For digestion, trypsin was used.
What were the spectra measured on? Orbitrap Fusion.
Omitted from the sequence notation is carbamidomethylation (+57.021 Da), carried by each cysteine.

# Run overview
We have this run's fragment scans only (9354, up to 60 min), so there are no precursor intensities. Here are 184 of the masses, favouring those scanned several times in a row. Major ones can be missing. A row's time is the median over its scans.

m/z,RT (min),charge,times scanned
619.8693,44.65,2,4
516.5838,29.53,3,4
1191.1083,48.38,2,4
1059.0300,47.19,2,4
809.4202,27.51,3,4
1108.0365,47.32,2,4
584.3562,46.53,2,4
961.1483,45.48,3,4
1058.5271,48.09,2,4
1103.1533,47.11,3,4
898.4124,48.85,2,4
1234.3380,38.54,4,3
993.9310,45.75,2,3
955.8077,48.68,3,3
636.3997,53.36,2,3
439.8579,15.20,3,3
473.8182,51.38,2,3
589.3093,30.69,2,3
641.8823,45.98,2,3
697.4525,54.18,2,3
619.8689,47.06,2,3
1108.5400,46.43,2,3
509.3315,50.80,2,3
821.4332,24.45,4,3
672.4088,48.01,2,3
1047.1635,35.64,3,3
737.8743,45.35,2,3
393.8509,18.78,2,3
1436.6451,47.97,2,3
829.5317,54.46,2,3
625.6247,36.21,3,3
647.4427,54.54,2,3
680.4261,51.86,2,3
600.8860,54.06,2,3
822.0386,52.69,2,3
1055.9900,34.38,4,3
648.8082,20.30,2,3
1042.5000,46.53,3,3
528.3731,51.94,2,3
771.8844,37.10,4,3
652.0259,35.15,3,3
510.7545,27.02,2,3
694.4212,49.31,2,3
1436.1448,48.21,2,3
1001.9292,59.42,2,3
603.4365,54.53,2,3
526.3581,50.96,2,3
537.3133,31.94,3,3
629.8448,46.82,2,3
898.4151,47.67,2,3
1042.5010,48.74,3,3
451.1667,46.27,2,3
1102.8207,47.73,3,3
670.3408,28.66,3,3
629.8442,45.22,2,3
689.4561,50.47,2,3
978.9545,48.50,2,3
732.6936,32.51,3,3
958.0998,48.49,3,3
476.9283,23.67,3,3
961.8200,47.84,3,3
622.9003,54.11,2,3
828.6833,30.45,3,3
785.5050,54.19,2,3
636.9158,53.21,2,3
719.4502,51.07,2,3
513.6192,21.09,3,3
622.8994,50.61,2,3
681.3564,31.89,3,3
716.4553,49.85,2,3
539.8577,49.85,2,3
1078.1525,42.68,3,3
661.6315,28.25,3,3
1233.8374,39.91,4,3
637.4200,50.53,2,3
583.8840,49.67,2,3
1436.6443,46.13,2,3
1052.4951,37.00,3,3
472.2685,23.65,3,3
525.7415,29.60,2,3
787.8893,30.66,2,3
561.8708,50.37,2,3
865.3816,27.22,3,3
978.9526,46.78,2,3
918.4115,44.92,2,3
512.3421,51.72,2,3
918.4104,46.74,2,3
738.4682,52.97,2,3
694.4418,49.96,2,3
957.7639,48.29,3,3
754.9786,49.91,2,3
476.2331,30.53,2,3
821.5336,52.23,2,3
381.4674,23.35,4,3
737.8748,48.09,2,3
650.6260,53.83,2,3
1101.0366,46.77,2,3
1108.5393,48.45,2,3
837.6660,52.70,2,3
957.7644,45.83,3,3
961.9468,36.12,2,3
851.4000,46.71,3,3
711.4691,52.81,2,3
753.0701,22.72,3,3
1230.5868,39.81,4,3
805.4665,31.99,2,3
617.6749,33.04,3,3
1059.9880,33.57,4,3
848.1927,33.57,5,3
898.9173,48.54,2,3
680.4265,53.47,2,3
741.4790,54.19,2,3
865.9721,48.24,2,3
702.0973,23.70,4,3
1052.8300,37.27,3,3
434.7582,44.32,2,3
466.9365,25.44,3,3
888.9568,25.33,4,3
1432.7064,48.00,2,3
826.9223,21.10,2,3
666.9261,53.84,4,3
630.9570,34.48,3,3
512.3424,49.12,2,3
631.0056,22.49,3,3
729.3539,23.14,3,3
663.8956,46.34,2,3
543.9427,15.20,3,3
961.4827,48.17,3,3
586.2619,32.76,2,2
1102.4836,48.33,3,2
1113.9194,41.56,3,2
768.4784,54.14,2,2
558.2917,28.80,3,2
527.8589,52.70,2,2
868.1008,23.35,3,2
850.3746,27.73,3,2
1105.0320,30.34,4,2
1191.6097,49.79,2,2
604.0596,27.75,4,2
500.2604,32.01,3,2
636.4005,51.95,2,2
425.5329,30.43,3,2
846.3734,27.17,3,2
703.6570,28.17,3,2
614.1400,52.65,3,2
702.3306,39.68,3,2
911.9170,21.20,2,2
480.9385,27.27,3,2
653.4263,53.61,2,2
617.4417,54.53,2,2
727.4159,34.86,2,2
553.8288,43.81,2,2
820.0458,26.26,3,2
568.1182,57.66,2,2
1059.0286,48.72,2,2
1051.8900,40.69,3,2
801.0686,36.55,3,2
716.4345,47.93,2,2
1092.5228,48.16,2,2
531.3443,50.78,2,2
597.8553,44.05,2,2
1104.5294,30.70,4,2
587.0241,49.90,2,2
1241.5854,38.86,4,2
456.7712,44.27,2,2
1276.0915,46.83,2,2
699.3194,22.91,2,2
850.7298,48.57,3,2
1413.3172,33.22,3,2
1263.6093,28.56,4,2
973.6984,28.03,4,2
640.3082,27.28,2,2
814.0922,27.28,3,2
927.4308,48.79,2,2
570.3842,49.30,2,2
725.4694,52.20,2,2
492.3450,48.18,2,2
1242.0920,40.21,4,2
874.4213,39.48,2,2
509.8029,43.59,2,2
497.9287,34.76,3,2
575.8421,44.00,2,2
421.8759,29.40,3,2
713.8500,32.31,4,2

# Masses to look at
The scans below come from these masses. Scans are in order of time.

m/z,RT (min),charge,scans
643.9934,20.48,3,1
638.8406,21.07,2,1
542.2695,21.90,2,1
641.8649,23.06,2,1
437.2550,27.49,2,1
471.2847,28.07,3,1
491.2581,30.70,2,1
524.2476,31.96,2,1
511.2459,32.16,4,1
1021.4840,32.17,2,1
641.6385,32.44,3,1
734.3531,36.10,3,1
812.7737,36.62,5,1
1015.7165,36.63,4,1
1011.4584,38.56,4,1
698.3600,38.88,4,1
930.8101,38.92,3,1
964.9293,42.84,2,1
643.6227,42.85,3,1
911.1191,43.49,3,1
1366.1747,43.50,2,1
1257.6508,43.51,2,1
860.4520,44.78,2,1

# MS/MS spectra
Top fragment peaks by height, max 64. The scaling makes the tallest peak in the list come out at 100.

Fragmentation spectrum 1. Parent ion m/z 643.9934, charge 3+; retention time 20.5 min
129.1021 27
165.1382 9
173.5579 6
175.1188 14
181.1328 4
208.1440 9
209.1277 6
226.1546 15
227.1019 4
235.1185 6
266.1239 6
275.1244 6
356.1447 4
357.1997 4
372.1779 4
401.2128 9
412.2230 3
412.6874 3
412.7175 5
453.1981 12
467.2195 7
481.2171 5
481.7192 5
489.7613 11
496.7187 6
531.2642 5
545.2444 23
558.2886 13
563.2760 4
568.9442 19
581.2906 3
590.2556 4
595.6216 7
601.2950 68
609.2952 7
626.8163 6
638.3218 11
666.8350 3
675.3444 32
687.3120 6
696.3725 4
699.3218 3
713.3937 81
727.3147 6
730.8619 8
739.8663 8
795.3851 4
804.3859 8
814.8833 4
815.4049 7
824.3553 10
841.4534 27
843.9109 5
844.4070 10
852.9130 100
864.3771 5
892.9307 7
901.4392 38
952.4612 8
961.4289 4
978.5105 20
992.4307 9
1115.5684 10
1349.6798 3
Labelled peaks: 175.1188 -> y1 | 401.2128 -> y3 | 713.3937 -> y6 | 357.1997 -> y6²⁺ | 841.4534 -> y7 | 978.5105 -> y8 | 489.7613 -> y8²⁺ | 1115.5684 -> y9 | 558.2886 -> y9²⁺ | 626.8163 -> y10²⁺ | 1349.6798 -> y11 | 675.3444 -> y11²⁺ | 739.8663 -> y12²⁺ | 804.3859 -> y13²⁺ | 852.9130 -> y14²⁺ | 568.9442 -> y14³⁺ | 901.4392 -> y15²⁺ | 601.2950 -> y15³⁺ | 226.1546 -> b2 | 581.2906 -> b5 | 815.4049 -> b7 | 952.4612 -> b8 | 609.2952 -> b10²⁺ | 696.3725 -> y6-NH3 | 412.2230 -> y7-H2O²⁺ | 412.7175 -> y7-NH3²⁺ | 666.8350 -> y11-NH3²⁺ | 730.8619 -> y12-H2O²⁺ | 795.3851 -> y13-H2O²⁺ | 843.9109 -> y14-H2O²⁺ | 844.4070 -> y14-NH3²⁺ | 892.9307 -> y15-NH3²⁺ | 208.1440 -> b2-H2O | 209.1277 -> b2-NH3 | 563.2760 -> b5-H2O | 638.3218 -> parent-NH3³⁺ | 227.1019 -> PE internal | 235.1185 -> PH internal | 266.1239 -> HQ internal | 275.1244 -> HH internal | 356.1447 -> PEE internal | 372.1779 -> PHH internal | 453.1981 -> PPEE internal | 590.2556 -> PEEPH internal | 687.3120 -> PPEEPH internal | 727.3147 -> PEEPHH internal
Peptide: KPPEEPHHHQPSKPER
Chance of being right: 99%

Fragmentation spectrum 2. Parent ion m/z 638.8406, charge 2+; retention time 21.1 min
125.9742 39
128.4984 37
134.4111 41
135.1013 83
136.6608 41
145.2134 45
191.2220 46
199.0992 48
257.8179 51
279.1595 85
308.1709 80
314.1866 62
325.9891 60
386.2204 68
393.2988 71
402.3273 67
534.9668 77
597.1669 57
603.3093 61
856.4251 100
Labelled peaks: 856.4251 -> y8 | 308.1709 -> b3
Peptide: VAHISQTAHGQK
Chance of being right: 60%

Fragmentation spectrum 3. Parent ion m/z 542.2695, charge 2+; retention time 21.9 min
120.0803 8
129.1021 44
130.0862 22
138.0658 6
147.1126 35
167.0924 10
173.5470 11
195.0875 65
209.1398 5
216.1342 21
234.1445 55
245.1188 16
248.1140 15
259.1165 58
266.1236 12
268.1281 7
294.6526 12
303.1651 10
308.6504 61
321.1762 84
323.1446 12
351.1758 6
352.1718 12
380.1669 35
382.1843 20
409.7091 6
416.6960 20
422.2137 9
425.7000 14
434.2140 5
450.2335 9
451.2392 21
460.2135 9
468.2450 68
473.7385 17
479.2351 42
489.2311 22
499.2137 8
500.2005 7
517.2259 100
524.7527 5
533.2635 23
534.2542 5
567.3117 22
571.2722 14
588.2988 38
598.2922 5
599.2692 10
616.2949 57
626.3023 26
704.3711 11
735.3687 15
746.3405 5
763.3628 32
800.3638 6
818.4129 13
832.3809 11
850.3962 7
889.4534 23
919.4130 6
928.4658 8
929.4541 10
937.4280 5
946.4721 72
Labelled peaks: 147.1126 -> y1 | 234.1445 -> y2 | 321.1762 -> y3 | 468.2450 -> y4 | 567.3117 -> y5 | 704.3711 -> y6 | 818.4129 -> y7 | 409.7091 -> y7²⁺ | 889.4534 -> y8 | 946.4721 -> y9 | 473.7385 -> y9²⁺ | 195.0875 -> b2 | 266.1236 -> b3 | 380.1669 -> b4 | 517.2259 -> b5 | 259.1165 -> b5²⁺ | 616.2949 -> b6 | 308.6504 -> b6²⁺ | 763.3628 -> b7 | 382.1843 -> b7²⁺ | 850.3962 -> b8 | 425.7000 -> b8²⁺ | 937.4280 -> b9 | 129.1021 -> y1-H2O | 130.0862 -> y1-NH3 | 216.1342 -> y2-H2O | 303.1651 -> y3-H2O | 450.2335 -> y4-H2O | 928.4658 -> y9-H2O | 929.4541 -> y9-NH3 | 248.1140 -> b3-H2O | 499.2137 -> b5-H2O | 500.2005 -> b5-NH3 | 599.2692 -> b6-NH3 | 746.3405 -> b7-NH3 | 832.3809 -> b8-H2O | 416.6960 -> b8-H2O²⁺ | 919.4130 -> b9-H2O | 460.2135 -> b9-H2O²⁺ | 167.0924 -> a2 | 352.1718 -> a4 | 489.2311 -> a5 | 588.2988 -> a6 | 735.3687 -> a7 | 533.2635 -> parent-H2O²⁺ | 323.1446 -> ANH internal | 351.1758 -> NHV internal | 422.2137 -> ANHV internal | 120.0803 -> Imm-F
Peptide: HGANHVFSSK
Chance of being right: 99%

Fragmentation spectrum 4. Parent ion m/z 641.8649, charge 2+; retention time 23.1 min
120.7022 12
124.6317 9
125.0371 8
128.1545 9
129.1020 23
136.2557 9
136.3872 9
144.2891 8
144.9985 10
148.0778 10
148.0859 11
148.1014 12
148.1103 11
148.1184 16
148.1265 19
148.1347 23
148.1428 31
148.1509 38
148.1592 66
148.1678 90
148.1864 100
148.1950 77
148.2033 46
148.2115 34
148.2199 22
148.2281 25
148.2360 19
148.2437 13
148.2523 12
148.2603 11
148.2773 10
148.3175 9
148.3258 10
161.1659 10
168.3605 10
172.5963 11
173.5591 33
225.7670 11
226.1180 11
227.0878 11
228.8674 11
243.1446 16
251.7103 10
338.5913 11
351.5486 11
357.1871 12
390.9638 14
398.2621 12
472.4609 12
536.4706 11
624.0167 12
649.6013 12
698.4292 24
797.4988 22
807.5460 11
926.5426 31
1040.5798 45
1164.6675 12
Labelled peaks: 698.4292 -> y6 | 797.4988 -> y7 | 926.5426 -> y8 | 1040.5798 -> y9 | 243.1446 -> b2 | 357.1871 -> b3 | 129.1020 -> y1-H2O | 226.1180 -> b2-NH3
Peptide: NKNEVAINRPK
Chance of being right: 90%

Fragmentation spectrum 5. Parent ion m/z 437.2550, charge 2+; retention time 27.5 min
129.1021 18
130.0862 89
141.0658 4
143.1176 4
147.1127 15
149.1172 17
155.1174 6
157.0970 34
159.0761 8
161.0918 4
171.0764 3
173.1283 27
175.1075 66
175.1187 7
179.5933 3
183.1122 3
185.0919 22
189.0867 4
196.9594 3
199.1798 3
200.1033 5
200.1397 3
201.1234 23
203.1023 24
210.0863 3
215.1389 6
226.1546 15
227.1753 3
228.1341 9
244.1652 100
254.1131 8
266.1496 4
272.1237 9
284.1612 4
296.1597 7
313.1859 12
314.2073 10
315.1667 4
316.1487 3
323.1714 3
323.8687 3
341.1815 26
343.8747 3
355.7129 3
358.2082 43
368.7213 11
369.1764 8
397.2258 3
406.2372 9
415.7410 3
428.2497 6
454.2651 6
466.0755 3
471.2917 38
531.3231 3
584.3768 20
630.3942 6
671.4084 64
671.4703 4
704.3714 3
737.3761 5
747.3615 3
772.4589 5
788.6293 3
Labelled peaks: 147.1127 -> y1 | 244.1652 -> y2 | 358.2082 -> y3 | 471.2917 -> y4 | 584.3768 -> y5 | 671.4084 -> y6 | 772.4589 -> y7 | 203.1023 -> b2 | 129.1021 -> y1-H2O | 130.0862 -> y1-NH3 | 226.1546 -> y2-H2O | 341.1815 -> y3-NH3 | 454.2651 -> y4-NH3 | 185.0919 -> b2-H2O | 272.1237 -> b3-H2O | 175.1075 -> a2 | 428.2497 -> parent-H2O²⁺ | 161.0918 -> TS-CO internal | 171.0764 -> TS-H2O internal | 173.1283 -> SI-CO internal | 183.1122 -> SI-H2O internal | 189.0867 -> TS internal | 199.1798 -> II-CO internal | 200.1397 -> IN-CO internal | 201.1234 -> SI internal | 227.1753 -> II internal | 228.1341 -> IN internal | 314.2073 -> SII internal
Peptide: TTSIINPK
Chance of being right: 99%

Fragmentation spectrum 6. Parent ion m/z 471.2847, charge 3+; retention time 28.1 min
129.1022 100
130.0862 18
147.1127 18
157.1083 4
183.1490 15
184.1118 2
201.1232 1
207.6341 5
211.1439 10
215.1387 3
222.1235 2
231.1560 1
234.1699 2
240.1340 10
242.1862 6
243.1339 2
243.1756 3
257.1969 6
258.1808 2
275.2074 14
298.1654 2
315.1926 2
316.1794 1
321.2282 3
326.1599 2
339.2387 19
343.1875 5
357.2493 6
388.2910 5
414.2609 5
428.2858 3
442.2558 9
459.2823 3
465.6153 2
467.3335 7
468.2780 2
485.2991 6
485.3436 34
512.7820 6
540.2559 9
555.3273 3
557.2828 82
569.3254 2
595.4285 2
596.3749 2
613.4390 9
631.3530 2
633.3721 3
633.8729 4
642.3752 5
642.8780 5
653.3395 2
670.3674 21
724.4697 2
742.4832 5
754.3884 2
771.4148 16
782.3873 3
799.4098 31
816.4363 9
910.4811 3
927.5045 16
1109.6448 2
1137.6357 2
Labelled peaks: 147.1127 -> y1 | 275.2074 -> y2 | 388.2910 -> y3 | 485.3436 -> y4 | 243.1756 -> y4²⁺ | 613.4390 -> y5 | 742.4832 -> y6 | 428.2858 -> y7²⁺ | 343.1875 -> b2 | 442.2558 -> b3 | 557.2828 -> b4 | 670.3674 -> b5 | 799.4098 -> b6 | 927.5045 -> b7 | 512.7820 -> b8²⁺ | 1137.6357 -> b9 | 569.3254 -> b9²⁺ | 633.3721 -> b10²⁺ | 129.1022 -> y1-H2O | 130.0862 -> y1-NH3 | 257.1969 -> y2-H2O | 258.1808 -> y2-NH3 | 467.3335 -> y4-H2O | 724.4697 -> y6-H2O | 326.1599 -> b2-NH3 | 540.2559 -> b4-NH3 | 653.3395 -> b5-NH3 | 782.3873 -> b6-NH3 | 910.4811 -> b7-NH3 | 315.1926 -> a2 | 414.2609 -> a3 | 642.3752 -> a5 | 771.4148 -> a6 | 1109.6448 -> a9 | 183.1490 -> PL-CO internal | 211.1439 -> PL internal | 215.1387 -> LE-CO internal | 242.1862 -> LK internal | 243.1339 -> LE internal | 339.2387 -> KPL internal | 468.2780 -> LEKP internal | 633.8729 -> b10²⁺ 13C
Peptide: RWVDLEKPLKK
Chance of being right: 99%

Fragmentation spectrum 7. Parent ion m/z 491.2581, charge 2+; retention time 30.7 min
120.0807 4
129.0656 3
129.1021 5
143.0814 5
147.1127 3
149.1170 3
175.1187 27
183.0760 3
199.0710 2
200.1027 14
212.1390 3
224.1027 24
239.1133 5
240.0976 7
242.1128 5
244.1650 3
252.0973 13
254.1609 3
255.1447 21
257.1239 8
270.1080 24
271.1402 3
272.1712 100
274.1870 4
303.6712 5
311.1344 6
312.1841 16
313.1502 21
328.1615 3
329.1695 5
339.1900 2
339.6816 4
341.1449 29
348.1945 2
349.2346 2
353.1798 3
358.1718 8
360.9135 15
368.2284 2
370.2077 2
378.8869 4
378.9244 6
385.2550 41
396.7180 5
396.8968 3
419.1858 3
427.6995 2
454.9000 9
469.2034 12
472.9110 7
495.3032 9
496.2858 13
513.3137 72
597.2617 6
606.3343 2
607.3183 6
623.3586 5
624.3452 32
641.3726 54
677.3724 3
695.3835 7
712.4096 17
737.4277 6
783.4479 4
Labelled peaks: 175.1187 -> y1 | 272.1712 -> y2 | 385.2550 -> y3 | 513.3137 -> y4 | 641.3726 -> y5 | 712.4096 -> y6 | 783.4479 -> y7 | 199.0710 -> b2 | 270.1080 -> b3 | 341.1449 -> b4 | 469.2034 -> b5 | 597.2617 -> b6 | 254.1609 -> y2-H2O | 255.1447 -> y2-NH3 | 368.2284 -> y3-NH3 | 495.3032 -> y4-H2O | 496.2858 -> y4-NH3 | 624.3452 -> y5-NH3 | 695.3835 -> y6-NH3 | 348.1945 -> y6-NH3²⁺ | 252.0973 -> b3-H2O | 242.1128 -> a3 | 313.1502 -> a4 | 143.0814 -> AA internal | 200.1027 -> AQ internal | 257.1239 -> QQ internal | 271.1402 -> AAQ internal | 328.1615 -> AQQ internal | 358.1718 -> SAAQ internal | 370.2077 -> QQL internal
Peptide: (-17.03)-QSAAQQLPR
Chance of being right: 99%

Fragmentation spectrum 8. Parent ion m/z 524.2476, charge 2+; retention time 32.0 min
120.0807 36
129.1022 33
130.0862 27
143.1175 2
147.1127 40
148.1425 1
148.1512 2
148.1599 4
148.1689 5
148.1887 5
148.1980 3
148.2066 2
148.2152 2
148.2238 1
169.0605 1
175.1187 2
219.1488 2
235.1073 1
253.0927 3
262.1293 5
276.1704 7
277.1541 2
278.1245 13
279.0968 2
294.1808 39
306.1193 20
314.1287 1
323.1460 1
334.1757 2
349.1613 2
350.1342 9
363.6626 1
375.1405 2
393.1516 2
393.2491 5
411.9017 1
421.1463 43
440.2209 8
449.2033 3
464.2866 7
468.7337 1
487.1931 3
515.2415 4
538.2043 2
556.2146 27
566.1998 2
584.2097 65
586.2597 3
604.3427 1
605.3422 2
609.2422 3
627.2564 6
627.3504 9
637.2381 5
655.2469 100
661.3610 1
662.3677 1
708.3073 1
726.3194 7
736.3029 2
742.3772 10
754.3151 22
Labelled peaks: 147.1127 -> y1 | 294.1808 -> y2 | 393.2491 -> y3 | 464.2866 -> y4 | 627.3504 -> y5 | 742.3772 -> y6 | 440.2209 -> y7²⁺ | 468.7337 -> y8²⁺ | 169.0605 -> b2 | 306.1193 -> b3 | 421.1463 -> b4 | 584.2097 -> b5 | 655.2469 -> b6 | 754.3151 -> b7 | 129.1022 -> y1-H2O | 130.0862 -> y1-NH3 | 276.1704 -> y2-H2O | 277.1541 -> y2-NH3 | 566.1998 -> b5-H2O | 637.2381 -> b6-H2O | 736.3029 -> b7-H2O | 278.1245 -> a3 | 393.1516 -> a4 | 556.2146 -> a5 | 627.2564 -> a6 | 726.3194 -> a7 | 515.2415 -> parent-H2O²⁺ | 235.1073 -> YA internal | 253.0927 -> HD internal | 279.0968 -> DY internal | 334.1757 -> YAV internal | 350.1342 -> DYA internal | 449.2033 -> DYAV internal | 487.1931 -> HDYA internal | 120.0807 -> Imm-F
Peptide: (-17.03)-QGHDYAVFK
Chance of being right: 99%

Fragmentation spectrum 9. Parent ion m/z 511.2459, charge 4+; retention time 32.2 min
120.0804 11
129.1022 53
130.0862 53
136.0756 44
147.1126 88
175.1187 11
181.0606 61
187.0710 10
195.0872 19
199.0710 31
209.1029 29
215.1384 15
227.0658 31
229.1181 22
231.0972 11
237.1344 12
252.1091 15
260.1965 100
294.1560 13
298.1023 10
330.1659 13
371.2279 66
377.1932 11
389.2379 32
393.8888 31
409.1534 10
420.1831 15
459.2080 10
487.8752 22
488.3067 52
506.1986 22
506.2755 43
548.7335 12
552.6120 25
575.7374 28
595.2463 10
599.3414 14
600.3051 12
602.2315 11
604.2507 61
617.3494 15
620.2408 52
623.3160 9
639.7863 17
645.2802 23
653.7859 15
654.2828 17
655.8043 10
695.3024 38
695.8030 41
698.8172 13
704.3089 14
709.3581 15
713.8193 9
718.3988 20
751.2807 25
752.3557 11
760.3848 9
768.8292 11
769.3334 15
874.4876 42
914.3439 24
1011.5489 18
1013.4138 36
Labelled peaks: 147.1126 -> y1 | 260.1965 -> y2 | 389.2379 -> y3 | 488.3067 -> y4 | 617.3494 -> y5 | 718.3988 -> y6 | 874.4876 -> y8 | 1011.5489 -> y9 | 506.2755 -> y9²⁺ | 552.6120 -> y14³⁺ | 129.1022 -> y1-H2O | 130.0862 -> y1-NH3 | 371.2279 -> y3-H2O | 599.3414 -> y5-H2O | 227.0658 -> b2-H2O | 298.1023 -> b3-H2O | 506.1986 -> b5-H2O | 620.2408 -> b6-H2O | 751.2807 -> b7-H2O | 914.3439 -> b8-H2O | 1013.4138 -> b9-H2O | 575.7374 -> b10-H2O²⁺ | 604.2507 -> b11-H2O²⁺ | 653.7859 -> b12-H2O²⁺ | 654.2828 -> b12-NH3²⁺ | 704.3089 -> b13-H2O²⁺ | 768.8292 -> b14-H2O²⁺ | 187.0710 -> DA internal | 195.0872 -> HG internal | 209.1029 -> AH internal | 229.1181 -> EV internal | 231.0972 -> TE internal | 237.1344 -> VH internal | 252.1091 -> HN internal | 294.1560 -> VHG internal | 330.1659 -> VTE internal | 409.1534 -> NMY internal | 459.2080 -> TEVE internal | 136.0756 -> Imm-Y | 769.3334 -> b14-H2O²⁺ 13C
Peptide: EDAAHNMYVHGVTEVEIK
Chance of being right: 99%

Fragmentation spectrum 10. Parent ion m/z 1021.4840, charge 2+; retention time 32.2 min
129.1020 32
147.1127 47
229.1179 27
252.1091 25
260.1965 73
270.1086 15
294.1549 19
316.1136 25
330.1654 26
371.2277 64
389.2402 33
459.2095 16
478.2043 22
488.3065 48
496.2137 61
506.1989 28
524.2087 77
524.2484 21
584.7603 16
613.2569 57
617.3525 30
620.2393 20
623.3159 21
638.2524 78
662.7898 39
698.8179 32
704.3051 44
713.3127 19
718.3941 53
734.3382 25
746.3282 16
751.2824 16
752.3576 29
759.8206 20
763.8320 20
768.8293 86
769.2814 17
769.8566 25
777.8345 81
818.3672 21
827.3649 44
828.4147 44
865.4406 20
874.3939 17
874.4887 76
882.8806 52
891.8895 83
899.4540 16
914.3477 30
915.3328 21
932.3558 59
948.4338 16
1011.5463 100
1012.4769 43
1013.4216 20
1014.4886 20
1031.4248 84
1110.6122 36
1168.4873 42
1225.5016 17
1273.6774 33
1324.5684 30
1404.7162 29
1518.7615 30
The same neutral mass as scan 9, in a different charge state and at about the same time. Shared peaks include scan 9's y1, y2, y3, y4, y5, y6, y8 and y9.
Labelled peaks: 147.1127 -> y1 | 260.1965 -> y2 | 389.2402 -> y3 | 488.3065 -> y4 | 617.3525 -> y5 | 718.3941 -> y6 | 874.4887 -> y8 | 1011.5463 -> y9 | 1110.6122 -> y10 | 1273.6774 -> y11 | 1404.7162 -> y12 | 1518.7615 -> y13 | 828.4147 -> y14²⁺ | 899.4540 -> y16²⁺ | 316.1136 -> b3 | 524.2087 -> b5 | 638.2524 -> b6 | 932.3558 -> b8 | 1031.4248 -> b9 | 1168.4873 -> b10 | 1225.5016 -> b11 | 613.2569 -> b11²⁺ | 1324.5684 -> b12 | 662.7898 -> b12²⁺ | 713.3127 -> b13²⁺ | 777.8345 -> b14²⁺ | 827.3649 -> b15²⁺ | 891.8895 -> b16²⁺ | 948.4338 -> b17²⁺ | 129.1020 -> y1-H2O | 371.2277 -> y3-H2O | 506.1989 -> b5-H2O | 620.2393 -> b6-H2O | 751.2824 -> b7-H2O | 914.3477 -> b8-H2O | 915.3328 -> b8-NH3 | 1013.4216 -> b9-H2O | 704.3051 -> b13-H2O²⁺ | 768.8293 -> b14-H2O²⁺ | 818.3672 -> b15-H2O²⁺ | 882.8806 -> b16-H2O²⁺ | 496.2137 -> a5 | 1012.4769 -> parent-H2O²⁺ | 229.1179 -> EV internal | 252.1091 -> HN internal | 294.1549 -> VHG internal | 330.1654 -> VTE internal | 459.2095 -> TEVE internal
Peptide: EDAAHNMYVHGVTEVEIK
Chance of being right: 99%

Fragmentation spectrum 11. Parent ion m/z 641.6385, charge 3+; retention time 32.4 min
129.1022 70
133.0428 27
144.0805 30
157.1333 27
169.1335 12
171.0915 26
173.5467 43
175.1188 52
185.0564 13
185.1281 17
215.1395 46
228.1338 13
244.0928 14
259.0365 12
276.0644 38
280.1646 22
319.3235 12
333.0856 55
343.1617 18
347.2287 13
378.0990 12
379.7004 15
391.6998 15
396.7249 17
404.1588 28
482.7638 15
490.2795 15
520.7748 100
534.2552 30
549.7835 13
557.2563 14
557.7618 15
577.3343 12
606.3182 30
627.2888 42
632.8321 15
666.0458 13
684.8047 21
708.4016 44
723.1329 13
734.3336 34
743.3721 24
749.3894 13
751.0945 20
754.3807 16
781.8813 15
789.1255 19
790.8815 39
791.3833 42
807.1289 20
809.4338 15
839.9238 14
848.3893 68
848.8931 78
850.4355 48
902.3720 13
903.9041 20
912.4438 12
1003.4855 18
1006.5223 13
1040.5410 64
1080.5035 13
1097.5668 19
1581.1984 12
Labelled peaks: 175.1188 -> y1 | 396.7249 -> y6²⁺ | 534.2552 -> y8²⁺ | 627.2888 -> y10²⁺ | 684.8047 -> y11²⁺ | 734.3336 -> y12²⁺ | 790.8815 -> y13²⁺ | 848.3893 -> y14²⁺ | 228.1338 -> b2 | 343.1617 -> b3 | 781.8813 -> y13-H2O²⁺ | 903.9041 -> y15-NH3²⁺ | 133.0428 -> Imm-C(cam) | 791.3833 -> y13²⁺ 13C | 848.8931 -> y14²⁺ 13C
Peptide: VQDIVDADCDRYNALR
Chance of being right: 99%

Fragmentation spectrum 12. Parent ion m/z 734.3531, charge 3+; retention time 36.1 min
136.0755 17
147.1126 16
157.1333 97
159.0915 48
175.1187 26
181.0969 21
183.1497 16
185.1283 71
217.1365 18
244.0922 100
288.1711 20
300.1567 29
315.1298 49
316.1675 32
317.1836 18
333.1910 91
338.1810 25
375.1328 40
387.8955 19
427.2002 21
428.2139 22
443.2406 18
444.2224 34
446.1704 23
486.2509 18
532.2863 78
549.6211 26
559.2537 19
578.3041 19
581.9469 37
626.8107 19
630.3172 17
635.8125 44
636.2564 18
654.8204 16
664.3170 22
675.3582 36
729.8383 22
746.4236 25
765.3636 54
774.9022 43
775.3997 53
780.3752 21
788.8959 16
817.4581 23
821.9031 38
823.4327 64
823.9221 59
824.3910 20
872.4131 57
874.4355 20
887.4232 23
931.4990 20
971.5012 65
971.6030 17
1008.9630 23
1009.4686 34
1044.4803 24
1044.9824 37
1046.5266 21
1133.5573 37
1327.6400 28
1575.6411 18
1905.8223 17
Labelled peaks: 147.1126 -> y1 | 333.1910 -> y2 | 532.2863 -> y4 | 746.4236 -> y6 | 817.4581 -> y7 | 931.4990 -> y8 | 1046.5266 -> y9 | 1133.5573 -> y10 | 635.8125 -> y11²⁺ | 1327.6400 -> y12 | 664.3170 -> y12²⁺ | 729.8383 -> y13²⁺ | 765.3636 -> y14²⁺ | 821.9031 -> y15²⁺ | 887.4232 -> y16²⁺ | 1008.9630 -> y18²⁺ | 1044.4803 -> y19²⁺ | 185.1283 -> b2 | 300.1567 -> b3 | 428.2139 -> b4 | 559.2537 -> b5 | 316.1675 -> y2-NH3 | 443.2406 -> y3-H2O | 444.2224 -> y3-NH3 | 626.8107 -> y11-H2O²⁺ | 157.1333 -> a2 | 244.0922 -> DQ internal | 315.1298 -> ADQ internal | 375.1328 -> DQM internal | 446.1704 -> ADQM internal | 159.0915 -> Imm-W | 1009.4686 -> y18²⁺ 13C | 1044.9824 -> y19²⁺ 13C
Peptide: IADQMIAMGHSDNATIAQWK
Chance of being right: 99%

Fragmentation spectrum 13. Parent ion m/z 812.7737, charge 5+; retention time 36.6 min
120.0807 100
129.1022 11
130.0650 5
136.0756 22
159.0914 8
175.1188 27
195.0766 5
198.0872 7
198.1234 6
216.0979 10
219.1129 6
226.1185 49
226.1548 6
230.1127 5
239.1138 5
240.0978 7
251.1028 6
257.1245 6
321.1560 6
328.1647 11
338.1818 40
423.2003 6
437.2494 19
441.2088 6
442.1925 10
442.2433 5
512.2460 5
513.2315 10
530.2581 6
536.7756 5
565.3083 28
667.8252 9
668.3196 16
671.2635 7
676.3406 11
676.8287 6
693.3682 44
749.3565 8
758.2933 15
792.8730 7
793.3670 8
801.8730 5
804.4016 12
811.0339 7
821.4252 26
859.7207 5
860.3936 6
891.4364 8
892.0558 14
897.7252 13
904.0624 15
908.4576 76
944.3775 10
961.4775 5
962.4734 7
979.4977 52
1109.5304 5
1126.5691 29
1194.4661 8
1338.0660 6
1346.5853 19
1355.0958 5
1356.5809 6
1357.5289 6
Labelled peaks: 175.1188 -> y1 | 338.1818 -> y2 | 437.2494 -> y3 | 565.3083 -> y4 | 693.3682 -> y5 | 821.4252 -> y6 | 908.4576 -> y7 | 979.4977 -> y8 | 1126.5691 -> y9 | 676.3406 -> y11²⁺ | 216.0979 -> b2 | 230.1127 -> b4²⁺ | 530.2581 -> b5 | 676.8287 -> b12²⁺ | 801.8730 -> b14²⁺ | 1355.0958 -> b23²⁺ | 321.1560 -> y2-NH3 | 804.4016 -> y6-NH3 | 891.4364 -> y7-NH3 | 961.4775 -> y8-H2O | 962.4734 -> y8-NH3 | 1109.5304 -> y9-NH3 | 198.0872 -> b2-H2O | 441.2088 -> b4-H2O | 442.1925 -> b4-NH3 | 512.2460 -> b5-H2O | 513.2315 -> b5-NH3 | 536.7756 -> b10-H2O²⁺ | 667.8252 -> b12-H2O²⁺ | 668.3196 -> b12-NH3²⁺ | 749.3565 -> b13-H2O²⁺ | 792.8730 -> b14-H2O²⁺ | 793.3670 -> b14-NH3²⁺ | 1346.5853 -> b23-NH3²⁺ | 198.1234 -> PQ-CO internal | 219.1129 -> FA internal | 226.1185 -> PQ internal | 226.1548 -> PK internal | 239.1138 -> HT internal | 251.1028 -> YS internal | 257.1245 -> QQ internal | 120.0807 -> Imm-F | 136.0756 -> Imm-Y | 159.0914 -> Imm-W
Peptide: QSKDAPKSFTFDYSYWSHTSTEDPQFASQQQVYR
Chance of being right: 90%

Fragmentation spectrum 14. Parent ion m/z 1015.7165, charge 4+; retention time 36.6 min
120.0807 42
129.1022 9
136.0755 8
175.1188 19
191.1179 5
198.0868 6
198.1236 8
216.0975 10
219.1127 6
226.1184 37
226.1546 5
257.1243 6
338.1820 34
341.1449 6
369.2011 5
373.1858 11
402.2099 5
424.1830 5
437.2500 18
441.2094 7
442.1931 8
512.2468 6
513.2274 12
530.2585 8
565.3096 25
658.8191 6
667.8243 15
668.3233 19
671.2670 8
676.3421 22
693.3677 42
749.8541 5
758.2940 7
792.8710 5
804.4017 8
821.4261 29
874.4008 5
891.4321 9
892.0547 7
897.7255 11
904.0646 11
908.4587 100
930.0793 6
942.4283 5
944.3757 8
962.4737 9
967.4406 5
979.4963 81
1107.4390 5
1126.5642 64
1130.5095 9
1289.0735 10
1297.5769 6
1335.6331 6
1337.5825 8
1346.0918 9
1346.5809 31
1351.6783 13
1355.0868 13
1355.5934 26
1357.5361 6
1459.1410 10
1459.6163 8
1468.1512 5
Same neutral mass as scan 13, in a different charge state and at about the same time. Recurring here: that scan's y3, y4, y5, y6, y7, y8, y9 and y11²⁺.
Labelled peaks: 175.1188 -> y1 | 338.1820 -> y2 | 437.2500 -> y3 | 565.3096 -> y4 | 693.3677 -> y5 | 821.4261 -> y6 | 908.4587 -> y7 | 979.4963 -> y8 | 1126.5642 -> y9 | 1351.6783 -> y11 | 676.3421 -> y11²⁺ | 216.0975 -> b2 | 530.2585 -> b5 | 1297.5769 -> b22²⁺ | 1355.0868 -> b23²⁺ | 804.4017 -> y6-NH3 | 891.4321 -> y7-NH3 | 962.4737 -> y8-NH3 | 198.0868 -> b2-H2O | 441.2094 -> b4-H2O | 442.1931 -> b4-NH3 | 512.2468 -> b5-H2O | 513.2274 -> b5-NH3 | 369.2011 -> b7-H2O²⁺ | 1335.6331 -> b12-NH3 | 667.8243 -> b12-H2O²⁺ | 792.8710 -> b14-H2O²⁺ | 874.4008 -> b15-H2O²⁺ | 967.4406 -> b16-H2O²⁺ | 1130.5095 -> b19-NH3²⁺ | 1289.0735 -> b22-NH3²⁺ | 1346.0918 -> b23-H2O²⁺ | 1346.5809 -> b23-NH3²⁺ | 1459.1410 -> b25-NH3²⁺ | 191.1179 -> FA-CO internal | 198.1236 -> PQ-CO internal | 219.1127 -> FA internal | 226.1184 -> PQ internal | 226.1546 -> PK internal | 257.1243 -> QQ internal | 341.1449 -> DPQ internal | 373.1858 -> PQF internal | 120.0807 -> Imm-F | 136.0755 -> Imm-Y | 668.3233 -> b12-H2O²⁺ 13C | 1355.5934 -> b23²⁺ 13C
Peptide: QSKDAPKSFTFDYSYWSHTSTEDPQFASQQQVYR
Chance of being right: 90%

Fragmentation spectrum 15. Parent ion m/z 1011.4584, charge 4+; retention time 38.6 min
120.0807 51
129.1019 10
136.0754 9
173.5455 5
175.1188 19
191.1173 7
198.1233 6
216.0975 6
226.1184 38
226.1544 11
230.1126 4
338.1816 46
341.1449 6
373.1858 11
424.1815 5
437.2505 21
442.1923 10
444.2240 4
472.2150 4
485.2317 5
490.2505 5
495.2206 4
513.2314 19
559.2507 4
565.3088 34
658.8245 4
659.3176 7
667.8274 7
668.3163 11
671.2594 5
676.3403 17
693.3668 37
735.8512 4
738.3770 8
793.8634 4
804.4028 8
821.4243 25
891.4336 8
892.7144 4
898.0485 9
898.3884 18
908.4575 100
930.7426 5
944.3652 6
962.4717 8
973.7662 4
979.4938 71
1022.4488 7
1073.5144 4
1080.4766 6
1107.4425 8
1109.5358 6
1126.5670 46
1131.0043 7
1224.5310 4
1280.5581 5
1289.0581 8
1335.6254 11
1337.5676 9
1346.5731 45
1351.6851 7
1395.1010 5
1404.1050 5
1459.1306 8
Against scan 13, the neutral mass is about 17.03 Da lighter. The peaks in common include that scan's y3, y4, y5, y6, y7, y8, y9 and y11²⁺. Shifted by that mass, divided by the ion's charge: that scan's b5 to 513.2314, b12²⁺ to 668.3163, b23²⁺ to 1346.5731.
Labelled peaks: 175.1188 -> y1 | 338.1816 -> y2 | 437.2505 -> y3 | 565.3088 -> y4 | 693.3668 -> y5 | 821.4243 -> y6 | 908.4575 -> y7 | 979.4938 -> y8 | 490.2505 -> y8²⁺ | 1126.5670 -> y9 | 1351.6851 -> y11 | 676.3403 -> y11²⁺ | 442.1923 -> b4 | 513.2314 -> b5 | 738.3770 -> b7 | 1073.5144 -> b10 | 1335.6254 -> b12 | 668.3163 -> b12²⁺ | 1224.5310 -> b21²⁺ | 1289.0581 -> b22²⁺ | 1346.5731 -> b23²⁺ | 898.0485 -> b23³⁺ | 1395.1010 -> b24²⁺ | 1459.1306 -> b25²⁺ | 804.4028 -> y6-NH3 | 891.4336 -> y7-NH3 | 962.4717 -> y8-NH3 | 1109.5358 -> y9-NH3 | 667.8274 -> y11-NH3²⁺ | 424.1815 -> b4-H2O | 495.2206 -> b5-H2O | 1280.5581 -> b22-NH3²⁺ | 1337.5676 -> b23-H2O²⁺ | 485.2317 -> a5 | 198.1233 -> PQ-CO internal | 216.0975 -> SQ internal | 226.1184 -> PQ internal | 226.1544 -> PK internal | 341.1449 -> DPQ internal | 373.1858 -> PQF internal | 444.2240 -> PQFA internal | 472.2150 -> SQQQ internal | 659.3176 -> PQFASQ internal | 120.0807 -> Imm-F | 136.0754 -> Imm-Y | 898.3884 -> b23³⁺ 13C
Peptide: (-17.03)-QSKDAPKSFTFDYSYWSHTSTEDPQFASQQQVYR
Chance of being right: 99%

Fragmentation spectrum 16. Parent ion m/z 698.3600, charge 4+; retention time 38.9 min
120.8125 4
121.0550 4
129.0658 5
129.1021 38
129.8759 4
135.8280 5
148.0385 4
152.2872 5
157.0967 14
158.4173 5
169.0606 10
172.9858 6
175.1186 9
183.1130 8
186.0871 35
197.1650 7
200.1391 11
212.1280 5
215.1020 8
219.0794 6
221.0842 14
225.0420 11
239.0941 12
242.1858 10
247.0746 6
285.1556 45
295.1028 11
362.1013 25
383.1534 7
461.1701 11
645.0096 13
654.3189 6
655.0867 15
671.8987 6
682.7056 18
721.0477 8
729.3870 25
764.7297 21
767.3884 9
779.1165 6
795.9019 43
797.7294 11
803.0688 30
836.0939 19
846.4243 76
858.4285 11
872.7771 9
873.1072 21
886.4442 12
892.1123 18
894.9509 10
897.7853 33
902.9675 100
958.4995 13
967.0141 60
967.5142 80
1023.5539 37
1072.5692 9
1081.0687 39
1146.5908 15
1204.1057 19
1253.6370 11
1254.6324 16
Labelled peaks: 175.1186 -> y1 | 767.3884 -> y11²⁺ | 795.9019 -> y12²⁺ | 846.4243 -> y13²⁺ | 902.9675 -> y14²⁺ | 967.0141 -> y15²⁺ | 645.0096 -> y15³⁺ | 1023.5539 -> y16²⁺ | 682.7056 -> y16³⁺ | 1081.0687 -> y17²⁺ | 721.0477 -> y17³⁺ | 1146.5908 -> y18²⁺ | 764.7297 -> y18³⁺ | 1204.1057 -> y19²⁺ | 803.0688 -> y19³⁺ | 1253.6370 -> y20²⁺ | 836.0939 -> y20³⁺ | 897.7853 -> y22³⁺ | 157.0967 -> b2 | 285.1556 -> b3 | 872.7771 -> b22³⁺ | 958.4995 -> y15-NH3²⁺ | 129.1021 -> a2 | 186.0871 -> GQ internal | 215.1020 -> VD internal | 219.0794 -> DM-CO internal | 242.1858 -> IK internal | 247.0746 -> DM internal | 362.1013 -> DMD internal | 461.1701 -> VDMD internal | 873.1072 -> b22³⁺ 13C | 967.5142 -> y15²⁺ 13C
Peptide: VGQVDMDIKLTGQFIREQHCLFR
Chance of being right: 99%

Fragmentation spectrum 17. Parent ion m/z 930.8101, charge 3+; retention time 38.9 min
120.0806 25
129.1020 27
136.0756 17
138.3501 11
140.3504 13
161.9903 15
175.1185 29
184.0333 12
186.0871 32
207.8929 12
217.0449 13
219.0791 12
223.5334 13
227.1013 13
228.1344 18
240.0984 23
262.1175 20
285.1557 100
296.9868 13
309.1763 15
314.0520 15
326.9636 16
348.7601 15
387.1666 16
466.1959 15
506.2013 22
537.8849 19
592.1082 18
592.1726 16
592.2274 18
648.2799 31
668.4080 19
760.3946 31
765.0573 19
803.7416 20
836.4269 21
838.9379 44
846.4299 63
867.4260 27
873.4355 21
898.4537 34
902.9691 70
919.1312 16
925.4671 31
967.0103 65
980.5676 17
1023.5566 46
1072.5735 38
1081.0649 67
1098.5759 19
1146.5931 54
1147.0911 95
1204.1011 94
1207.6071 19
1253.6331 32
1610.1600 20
Same neutral mass as scan 16, at another charge and at about the same time. Shared peaks include scan 16's y13²⁺, y14²⁺, y15²⁺, y16²⁺, y17²⁺, y18²⁺, y19²⁺ and y20²⁺.
Labelled peaks: 175.1185 -> y1 | 846.4299 -> y13²⁺ | 902.9691 -> y14²⁺ | 967.0103 -> y15²⁺ | 1023.5566 -> y16²⁺ | 1081.0649 -> y17²⁺ | 1146.5931 -> y18²⁺ | 1204.1011 -> y19²⁺ | 1253.6331 -> y20²⁺ | 285.1557 -> b3 | 1098.5759 -> b19²⁺ | 1072.5735 -> y17-NH3²⁺ | 129.1020 -> a2 | 186.0871 -> GQ internal | 228.1344 -> QV internal | 120.0806 -> Imm-F | 1147.0911 -> y18²⁺ 13C
Peptide: VGQVDMDIKLTGQFIREQHCLFR
Chance of being right: 90%

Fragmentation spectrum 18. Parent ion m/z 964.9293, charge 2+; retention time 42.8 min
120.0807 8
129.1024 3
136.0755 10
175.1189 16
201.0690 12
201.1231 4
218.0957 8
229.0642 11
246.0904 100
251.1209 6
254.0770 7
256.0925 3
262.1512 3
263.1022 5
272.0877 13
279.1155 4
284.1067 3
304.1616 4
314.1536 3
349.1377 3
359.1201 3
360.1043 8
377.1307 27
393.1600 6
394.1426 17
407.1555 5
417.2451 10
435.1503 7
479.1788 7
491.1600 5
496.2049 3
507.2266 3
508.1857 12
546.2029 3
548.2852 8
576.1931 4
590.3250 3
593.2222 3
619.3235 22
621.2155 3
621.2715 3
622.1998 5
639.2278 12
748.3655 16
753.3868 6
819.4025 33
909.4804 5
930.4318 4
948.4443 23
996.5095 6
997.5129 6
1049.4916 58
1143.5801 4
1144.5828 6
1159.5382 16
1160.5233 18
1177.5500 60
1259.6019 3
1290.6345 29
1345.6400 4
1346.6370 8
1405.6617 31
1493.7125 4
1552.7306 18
Labelled peaks: 175.1189 -> y1 | 304.1616 -> y2 | 417.2451 -> y3 | 548.2852 -> y4 | 619.3235 -> y5 | 748.3655 -> y6 | 819.4025 -> y7 | 948.4443 -> y8 | 1049.4916 -> y9 | 1177.5500 -> y10 | 1290.6345 -> y11 | 1405.6617 -> y12 | 1552.7306 -> y13 | 246.0904 -> b2 | 377.1307 -> b3 | 639.2278 -> b5 | 930.4318 -> y8-H2O | 1159.5382 -> y10-H2O | 1160.5233 -> y10-NH3 | 229.0642 -> b2-NH3 | 359.1201 -> b3-H2O | 360.1043 -> b3-NH3 | 621.2155 -> b5-H2O | 622.1998 -> b5-NH3 | 218.0957 -> a2 | 349.1377 -> a3 | 251.1209 -> MF-CO internal | 263.1022 -> FD internal | 279.1155 -> MF internal | 393.1600 -> NMF internal | 394.1426 -> MFD internal | 507.2266 -> MFDI internal | 508.1857 -> NMFD internal | 120.0807 -> Imm-F
Peptide: MNMFDIQTEAEAMLER
Chance of being right: 99%

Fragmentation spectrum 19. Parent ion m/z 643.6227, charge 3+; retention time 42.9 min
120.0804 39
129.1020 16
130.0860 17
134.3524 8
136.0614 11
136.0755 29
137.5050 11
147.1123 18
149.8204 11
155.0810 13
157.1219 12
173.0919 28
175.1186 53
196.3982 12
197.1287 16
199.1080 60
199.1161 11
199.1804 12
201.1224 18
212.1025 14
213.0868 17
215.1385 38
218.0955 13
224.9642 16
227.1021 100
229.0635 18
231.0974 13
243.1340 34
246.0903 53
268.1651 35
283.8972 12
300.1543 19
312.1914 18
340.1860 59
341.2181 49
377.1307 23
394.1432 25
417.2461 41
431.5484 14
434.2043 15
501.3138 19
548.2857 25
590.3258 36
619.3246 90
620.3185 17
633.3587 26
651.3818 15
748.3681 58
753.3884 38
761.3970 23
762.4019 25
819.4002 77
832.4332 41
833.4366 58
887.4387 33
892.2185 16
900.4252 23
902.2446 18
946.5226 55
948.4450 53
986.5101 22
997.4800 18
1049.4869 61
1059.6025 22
The same neutral mass as scan 18, in a different charge state and at about the same time. Shared peaks include scan 18's y1, y3, y4, y5, y6, y7, y8 and y9.
Labelled peaks: 175.1186 -> y1 | 417.2461 -> y3 | 548.2857 -> y4 | 619.3246 -> y5 | 748.3681 -> y6 | 819.4002 -> y7 | 948.4450 -> y8 | 1049.4869 -> y9 | 246.0903 -> b2 | 377.1307 -> b3 | 229.0635 -> b2-NH3 | 218.0955 -> a2 | 394.1432 -> MFD internal | 120.0804 -> Imm-F
Peptide: MNMFDIQTEAEAMLER
Chance of being right: 99%

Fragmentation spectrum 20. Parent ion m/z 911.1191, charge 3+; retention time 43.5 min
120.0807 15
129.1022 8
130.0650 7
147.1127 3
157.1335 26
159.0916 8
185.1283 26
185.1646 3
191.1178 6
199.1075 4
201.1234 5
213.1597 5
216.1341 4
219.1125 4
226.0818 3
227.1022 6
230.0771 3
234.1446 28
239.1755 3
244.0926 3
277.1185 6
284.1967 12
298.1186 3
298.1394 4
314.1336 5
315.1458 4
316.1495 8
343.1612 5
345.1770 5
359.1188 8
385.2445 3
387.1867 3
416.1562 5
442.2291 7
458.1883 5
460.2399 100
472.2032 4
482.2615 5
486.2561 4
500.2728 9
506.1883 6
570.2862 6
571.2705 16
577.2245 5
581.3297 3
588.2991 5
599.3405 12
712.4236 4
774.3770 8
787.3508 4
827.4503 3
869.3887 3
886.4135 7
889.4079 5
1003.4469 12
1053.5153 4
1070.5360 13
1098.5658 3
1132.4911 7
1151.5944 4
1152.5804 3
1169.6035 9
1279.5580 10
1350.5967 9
Labelled peaks: 147.1127 -> y1 | 234.1446 -> y2 | 460.2399 -> y4 | 588.2991 -> y5 | 774.3770 -> y6 | 889.4079 -> y7 | 1003.4469 -> y8 | 1132.4911 -> y9 | 1279.5580 -> y10 | 1350.5967 -> y11 | 185.1283 -> b2 | 284.1967 -> b3 | 385.2445 -> b4 | 500.2728 -> b5 | 599.3405 -> b6 | 712.4236 -> b7 | 827.4503 -> b8 | 1070.5360 -> b10 | 1169.6035 -> b11 | 129.1022 -> y1-H2O | 216.1341 -> y2-H2O | 345.1770 -> y3-H2O | 442.2291 -> y4-H2O | 570.2862 -> y5-H2O | 571.2705 -> y5-NH3 | 482.2615 -> b5-H2O | 581.3297 -> b6-H2O | 1053.5153 -> b10-NH3 | 1151.5944 -> b11-H2O | 1152.5804 -> b11-NH3 | 157.1335 -> a2 | 185.1646 -> IV-CO internal | 191.1178 -> AF-CO internal | 199.1075 -> PE-CO internal | 201.1234 -> VT internal | 213.1597 -> IV internal | 219.1125 -> AF internal | 226.0818 -> NE-H2O internal | 227.1022 -> PE internal | 230.0771 -> DN internal | 244.0926 -> NE internal | 277.1185 -> FE internal | 298.1394 -> VTD-H2O internal | 314.1336 -> PES internal | 315.1458 -> WQ internal | 316.1495 -> VTD internal | 343.1612 -> LDN internal | 359.1188 -> DNE internal | 416.1562 -> NDW internal | 458.1883 -> DNEV internal | 472.2032 -> LDNE internal | 506.1883 -> FEND internal | 120.0807 -> Imm-F | 159.0916 -> Imm-W
Peptide: AIVTDVLDNEVLVAFENDWQPESK
Chance of being right: 99%

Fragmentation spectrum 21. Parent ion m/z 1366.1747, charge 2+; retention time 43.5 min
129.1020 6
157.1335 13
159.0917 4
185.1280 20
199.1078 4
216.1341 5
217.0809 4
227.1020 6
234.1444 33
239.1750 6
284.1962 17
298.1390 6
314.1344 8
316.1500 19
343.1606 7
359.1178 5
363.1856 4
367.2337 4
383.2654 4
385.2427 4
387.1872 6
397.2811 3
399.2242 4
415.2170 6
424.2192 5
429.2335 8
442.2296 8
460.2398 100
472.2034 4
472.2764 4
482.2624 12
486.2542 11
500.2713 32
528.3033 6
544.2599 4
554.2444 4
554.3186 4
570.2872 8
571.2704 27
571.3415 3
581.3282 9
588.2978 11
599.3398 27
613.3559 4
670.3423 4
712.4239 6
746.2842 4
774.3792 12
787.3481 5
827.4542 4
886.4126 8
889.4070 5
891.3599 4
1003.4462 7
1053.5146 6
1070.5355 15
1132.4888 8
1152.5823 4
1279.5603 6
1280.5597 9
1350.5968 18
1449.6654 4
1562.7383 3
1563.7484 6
Same neutral mass as scan 20, in a different charge state and at about the same time. Recurring here: that scan's y4, y5, y6, y7, y8, y9, y10 and y11.
Labelled peaks: 234.1444 -> y2 | 363.1856 -> y3 | 460.2398 -> y4 | 588.2978 -> y5 | 774.3792 -> y6 | 889.4070 -> y7 | 1003.4462 -> y8 | 1132.4888 -> y9 | 1279.5603 -> y10 | 1350.5968 -> y11 | 1449.6654 -> y12 | 1562.7383 -> y13 | 185.1280 -> b2 | 284.1962 -> b3 | 385.2427 -> b4 | 500.2713 -> b5 | 599.3398 -> b6 | 712.4239 -> b7 | 827.4542 -> b8 | 1070.5355 -> b10 | 129.1020 -> y1-H2O | 216.1341 -> y2-H2O | 442.2296 -> y4-H2O | 570.2872 -> y5-H2O | 571.2704 -> y5-NH3 | 367.2337 -> b4-H2O | 482.2624 -> b5-H2O | 581.3282 -> b6-H2O | 1053.5146 -> b10-NH3 | 1152.5823 -> b11-NH3 | 157.1335 -> a2 | 472.2764 -> a5 | 571.3415 -> a6 | 199.1078 -> PE-CO internal | 217.0809 -> TD internal | 227.1020 -> PE internal | 298.1390 -> VTD-H2O internal | 314.1344 -> PES internal | 316.1500 -> VTD internal | 343.1606 -> LDN internal | 359.1178 -> DNE internal | 383.2654 -> VLVA internal | 415.2170 -> VTDV internal | 429.2335 -> IVTD internal | 472.2034 -> LDNE internal | 159.0917 -> Imm-W | 1280.5597 -> y10 13C | 1563.7484 -> y13 13C
Peptide: AIVTDVLDNEVLVAFENDWQPESK
Chance of being right: 99%

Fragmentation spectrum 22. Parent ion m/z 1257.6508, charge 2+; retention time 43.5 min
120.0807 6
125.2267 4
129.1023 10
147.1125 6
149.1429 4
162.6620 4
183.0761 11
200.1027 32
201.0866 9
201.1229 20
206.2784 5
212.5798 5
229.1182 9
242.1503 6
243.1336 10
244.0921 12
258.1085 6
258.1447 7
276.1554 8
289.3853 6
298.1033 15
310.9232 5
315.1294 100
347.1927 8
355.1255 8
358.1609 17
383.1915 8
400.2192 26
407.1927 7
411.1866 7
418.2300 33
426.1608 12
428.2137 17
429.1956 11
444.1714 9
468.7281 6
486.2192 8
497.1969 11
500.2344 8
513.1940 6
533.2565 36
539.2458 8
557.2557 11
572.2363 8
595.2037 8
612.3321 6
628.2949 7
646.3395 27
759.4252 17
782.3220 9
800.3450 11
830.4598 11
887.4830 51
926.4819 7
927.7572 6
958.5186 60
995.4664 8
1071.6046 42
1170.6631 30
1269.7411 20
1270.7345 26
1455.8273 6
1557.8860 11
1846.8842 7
Labelled peaks: 147.1125 -> y1 | 276.1554 -> y2 | 347.1927 -> y3 | 418.2300 -> y4 | 533.2565 -> y5 | 646.3395 -> y6 | 759.4252 -> y7 | 830.4598 -> y8 | 887.4830 -> y9 | 958.5186 -> y10 | 1071.6046 -> y11 | 1170.6631 -> y12 | 1269.7411 -> y13 | 200.1027 -> b2 | 315.1294 -> b3 | 428.2137 -> b4 | 557.2557 -> b5 | 628.2949 -> b6 | 800.3450 -> b8 | 129.1023 -> y1-H2O | 258.1447 -> y2-H2O | 400.2192 -> y4-H2O | 183.0761 -> b2-NH3 | 298.1033 -> b3-NH3 | 411.1866 -> b4-NH3 | 539.2458 -> b5-H2O | 201.0866 -> EA internal | 201.1229 -> DI-CO internal | 229.1182 -> DI internal | 242.1503 -> IAG internal | 243.1336 -> IE internal | 244.0921 -> QD internal | 258.1085 -> EAG internal | 358.1609 -> DIE internal | 429.1956 -> DIEA internal | 486.2192 -> QDIE internal | 1270.7345 -> y13 13C
Peptide: AQDIEAGDGTTSVVVIAGALLDAAEK
Chance of being right: 99%

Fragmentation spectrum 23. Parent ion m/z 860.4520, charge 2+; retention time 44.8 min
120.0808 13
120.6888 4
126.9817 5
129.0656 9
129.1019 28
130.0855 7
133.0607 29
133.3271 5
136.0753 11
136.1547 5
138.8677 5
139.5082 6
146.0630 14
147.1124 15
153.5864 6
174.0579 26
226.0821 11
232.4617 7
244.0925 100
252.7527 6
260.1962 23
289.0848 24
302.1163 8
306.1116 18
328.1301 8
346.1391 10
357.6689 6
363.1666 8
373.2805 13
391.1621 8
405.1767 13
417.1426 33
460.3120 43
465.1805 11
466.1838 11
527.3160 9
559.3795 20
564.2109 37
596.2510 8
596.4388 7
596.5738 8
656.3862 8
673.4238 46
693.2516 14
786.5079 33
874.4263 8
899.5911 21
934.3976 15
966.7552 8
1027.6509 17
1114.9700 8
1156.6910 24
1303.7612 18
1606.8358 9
Labelled peaks: 147.1124 -> y1 | 260.1962 -> y2 | 373.2805 -> y3 | 460.3120 -> y4 | 559.3795 -> y5 | 673.4238 -> y6 | 786.5079 -> y7 | 899.5911 -> y8 | 1027.6509 -> y9 | 1156.6910 -> y10 | 1303.7612 -> y11 | 174.0579 -> b1 | 289.0848 -> b2 | 417.1426 -> b3 | 564.2109 -> b4 | 693.2516 -> b5 | 934.3976 -> b7 | 129.1019 -> y1-H2O | 130.0855 -> y1-NH3 | 146.0630 -> a1 | 244.0925 -> DQ internal | 391.1621 -> DQF internal | 405.1767 -> QFE internal | 120.0808 -> Imm-F
Peptide: (+42.01)-MDQFEQLINVSLLK
Chance of being right: 99%

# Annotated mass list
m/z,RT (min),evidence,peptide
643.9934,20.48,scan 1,KPPEEPHHHQPSKPER
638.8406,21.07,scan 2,VAHISQTAHGQK (uncertain)
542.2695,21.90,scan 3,HGANHVFSSK
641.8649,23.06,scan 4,NKNEVAINRPK
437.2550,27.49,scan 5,TTSIINPK
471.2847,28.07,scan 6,RWVDLEKPLKK
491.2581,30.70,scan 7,(-17.03)-QSAAQQLPR
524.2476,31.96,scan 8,(-17.03)-QGHDYAVFK
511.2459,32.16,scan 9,EDAAHNMYVHGVTEVEIK
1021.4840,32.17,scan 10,EDAAHNMYVHGVTEVEIK
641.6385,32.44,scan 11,VQDIVDADCDRYNALR
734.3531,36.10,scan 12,IADQMIAMGHSDNATIAQWK
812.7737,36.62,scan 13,QSKDAPKSFTFDYSYWSHTSTEDPQFASQQQVYR
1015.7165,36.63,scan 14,QSKDAPKSFTFDYSYWSHTSTEDPQFASQQQVYR
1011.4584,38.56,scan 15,(-17.03)-QSKDAPKSFTFDYSYWSHTSTEDPQFASQQQVYR
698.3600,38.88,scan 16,VGQVDMDIKLTGQFIREQHCLFR
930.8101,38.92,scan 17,VGQVDMDIKLTGQFIREQHCLFR
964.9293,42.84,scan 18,MNMFDIQTEAEAMLER
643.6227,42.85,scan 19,MNMFDIQTEAEAMLER
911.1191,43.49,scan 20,AIVTDVLDNEVLVAFENDWQPESK
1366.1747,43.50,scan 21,AIVTDVLDNEVLVAFENDWQPESK
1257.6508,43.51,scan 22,AQDIEAGDGTTSVVVIAGALLDAAEK
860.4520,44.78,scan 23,(+42.01)-MDQFEQLINVSLLK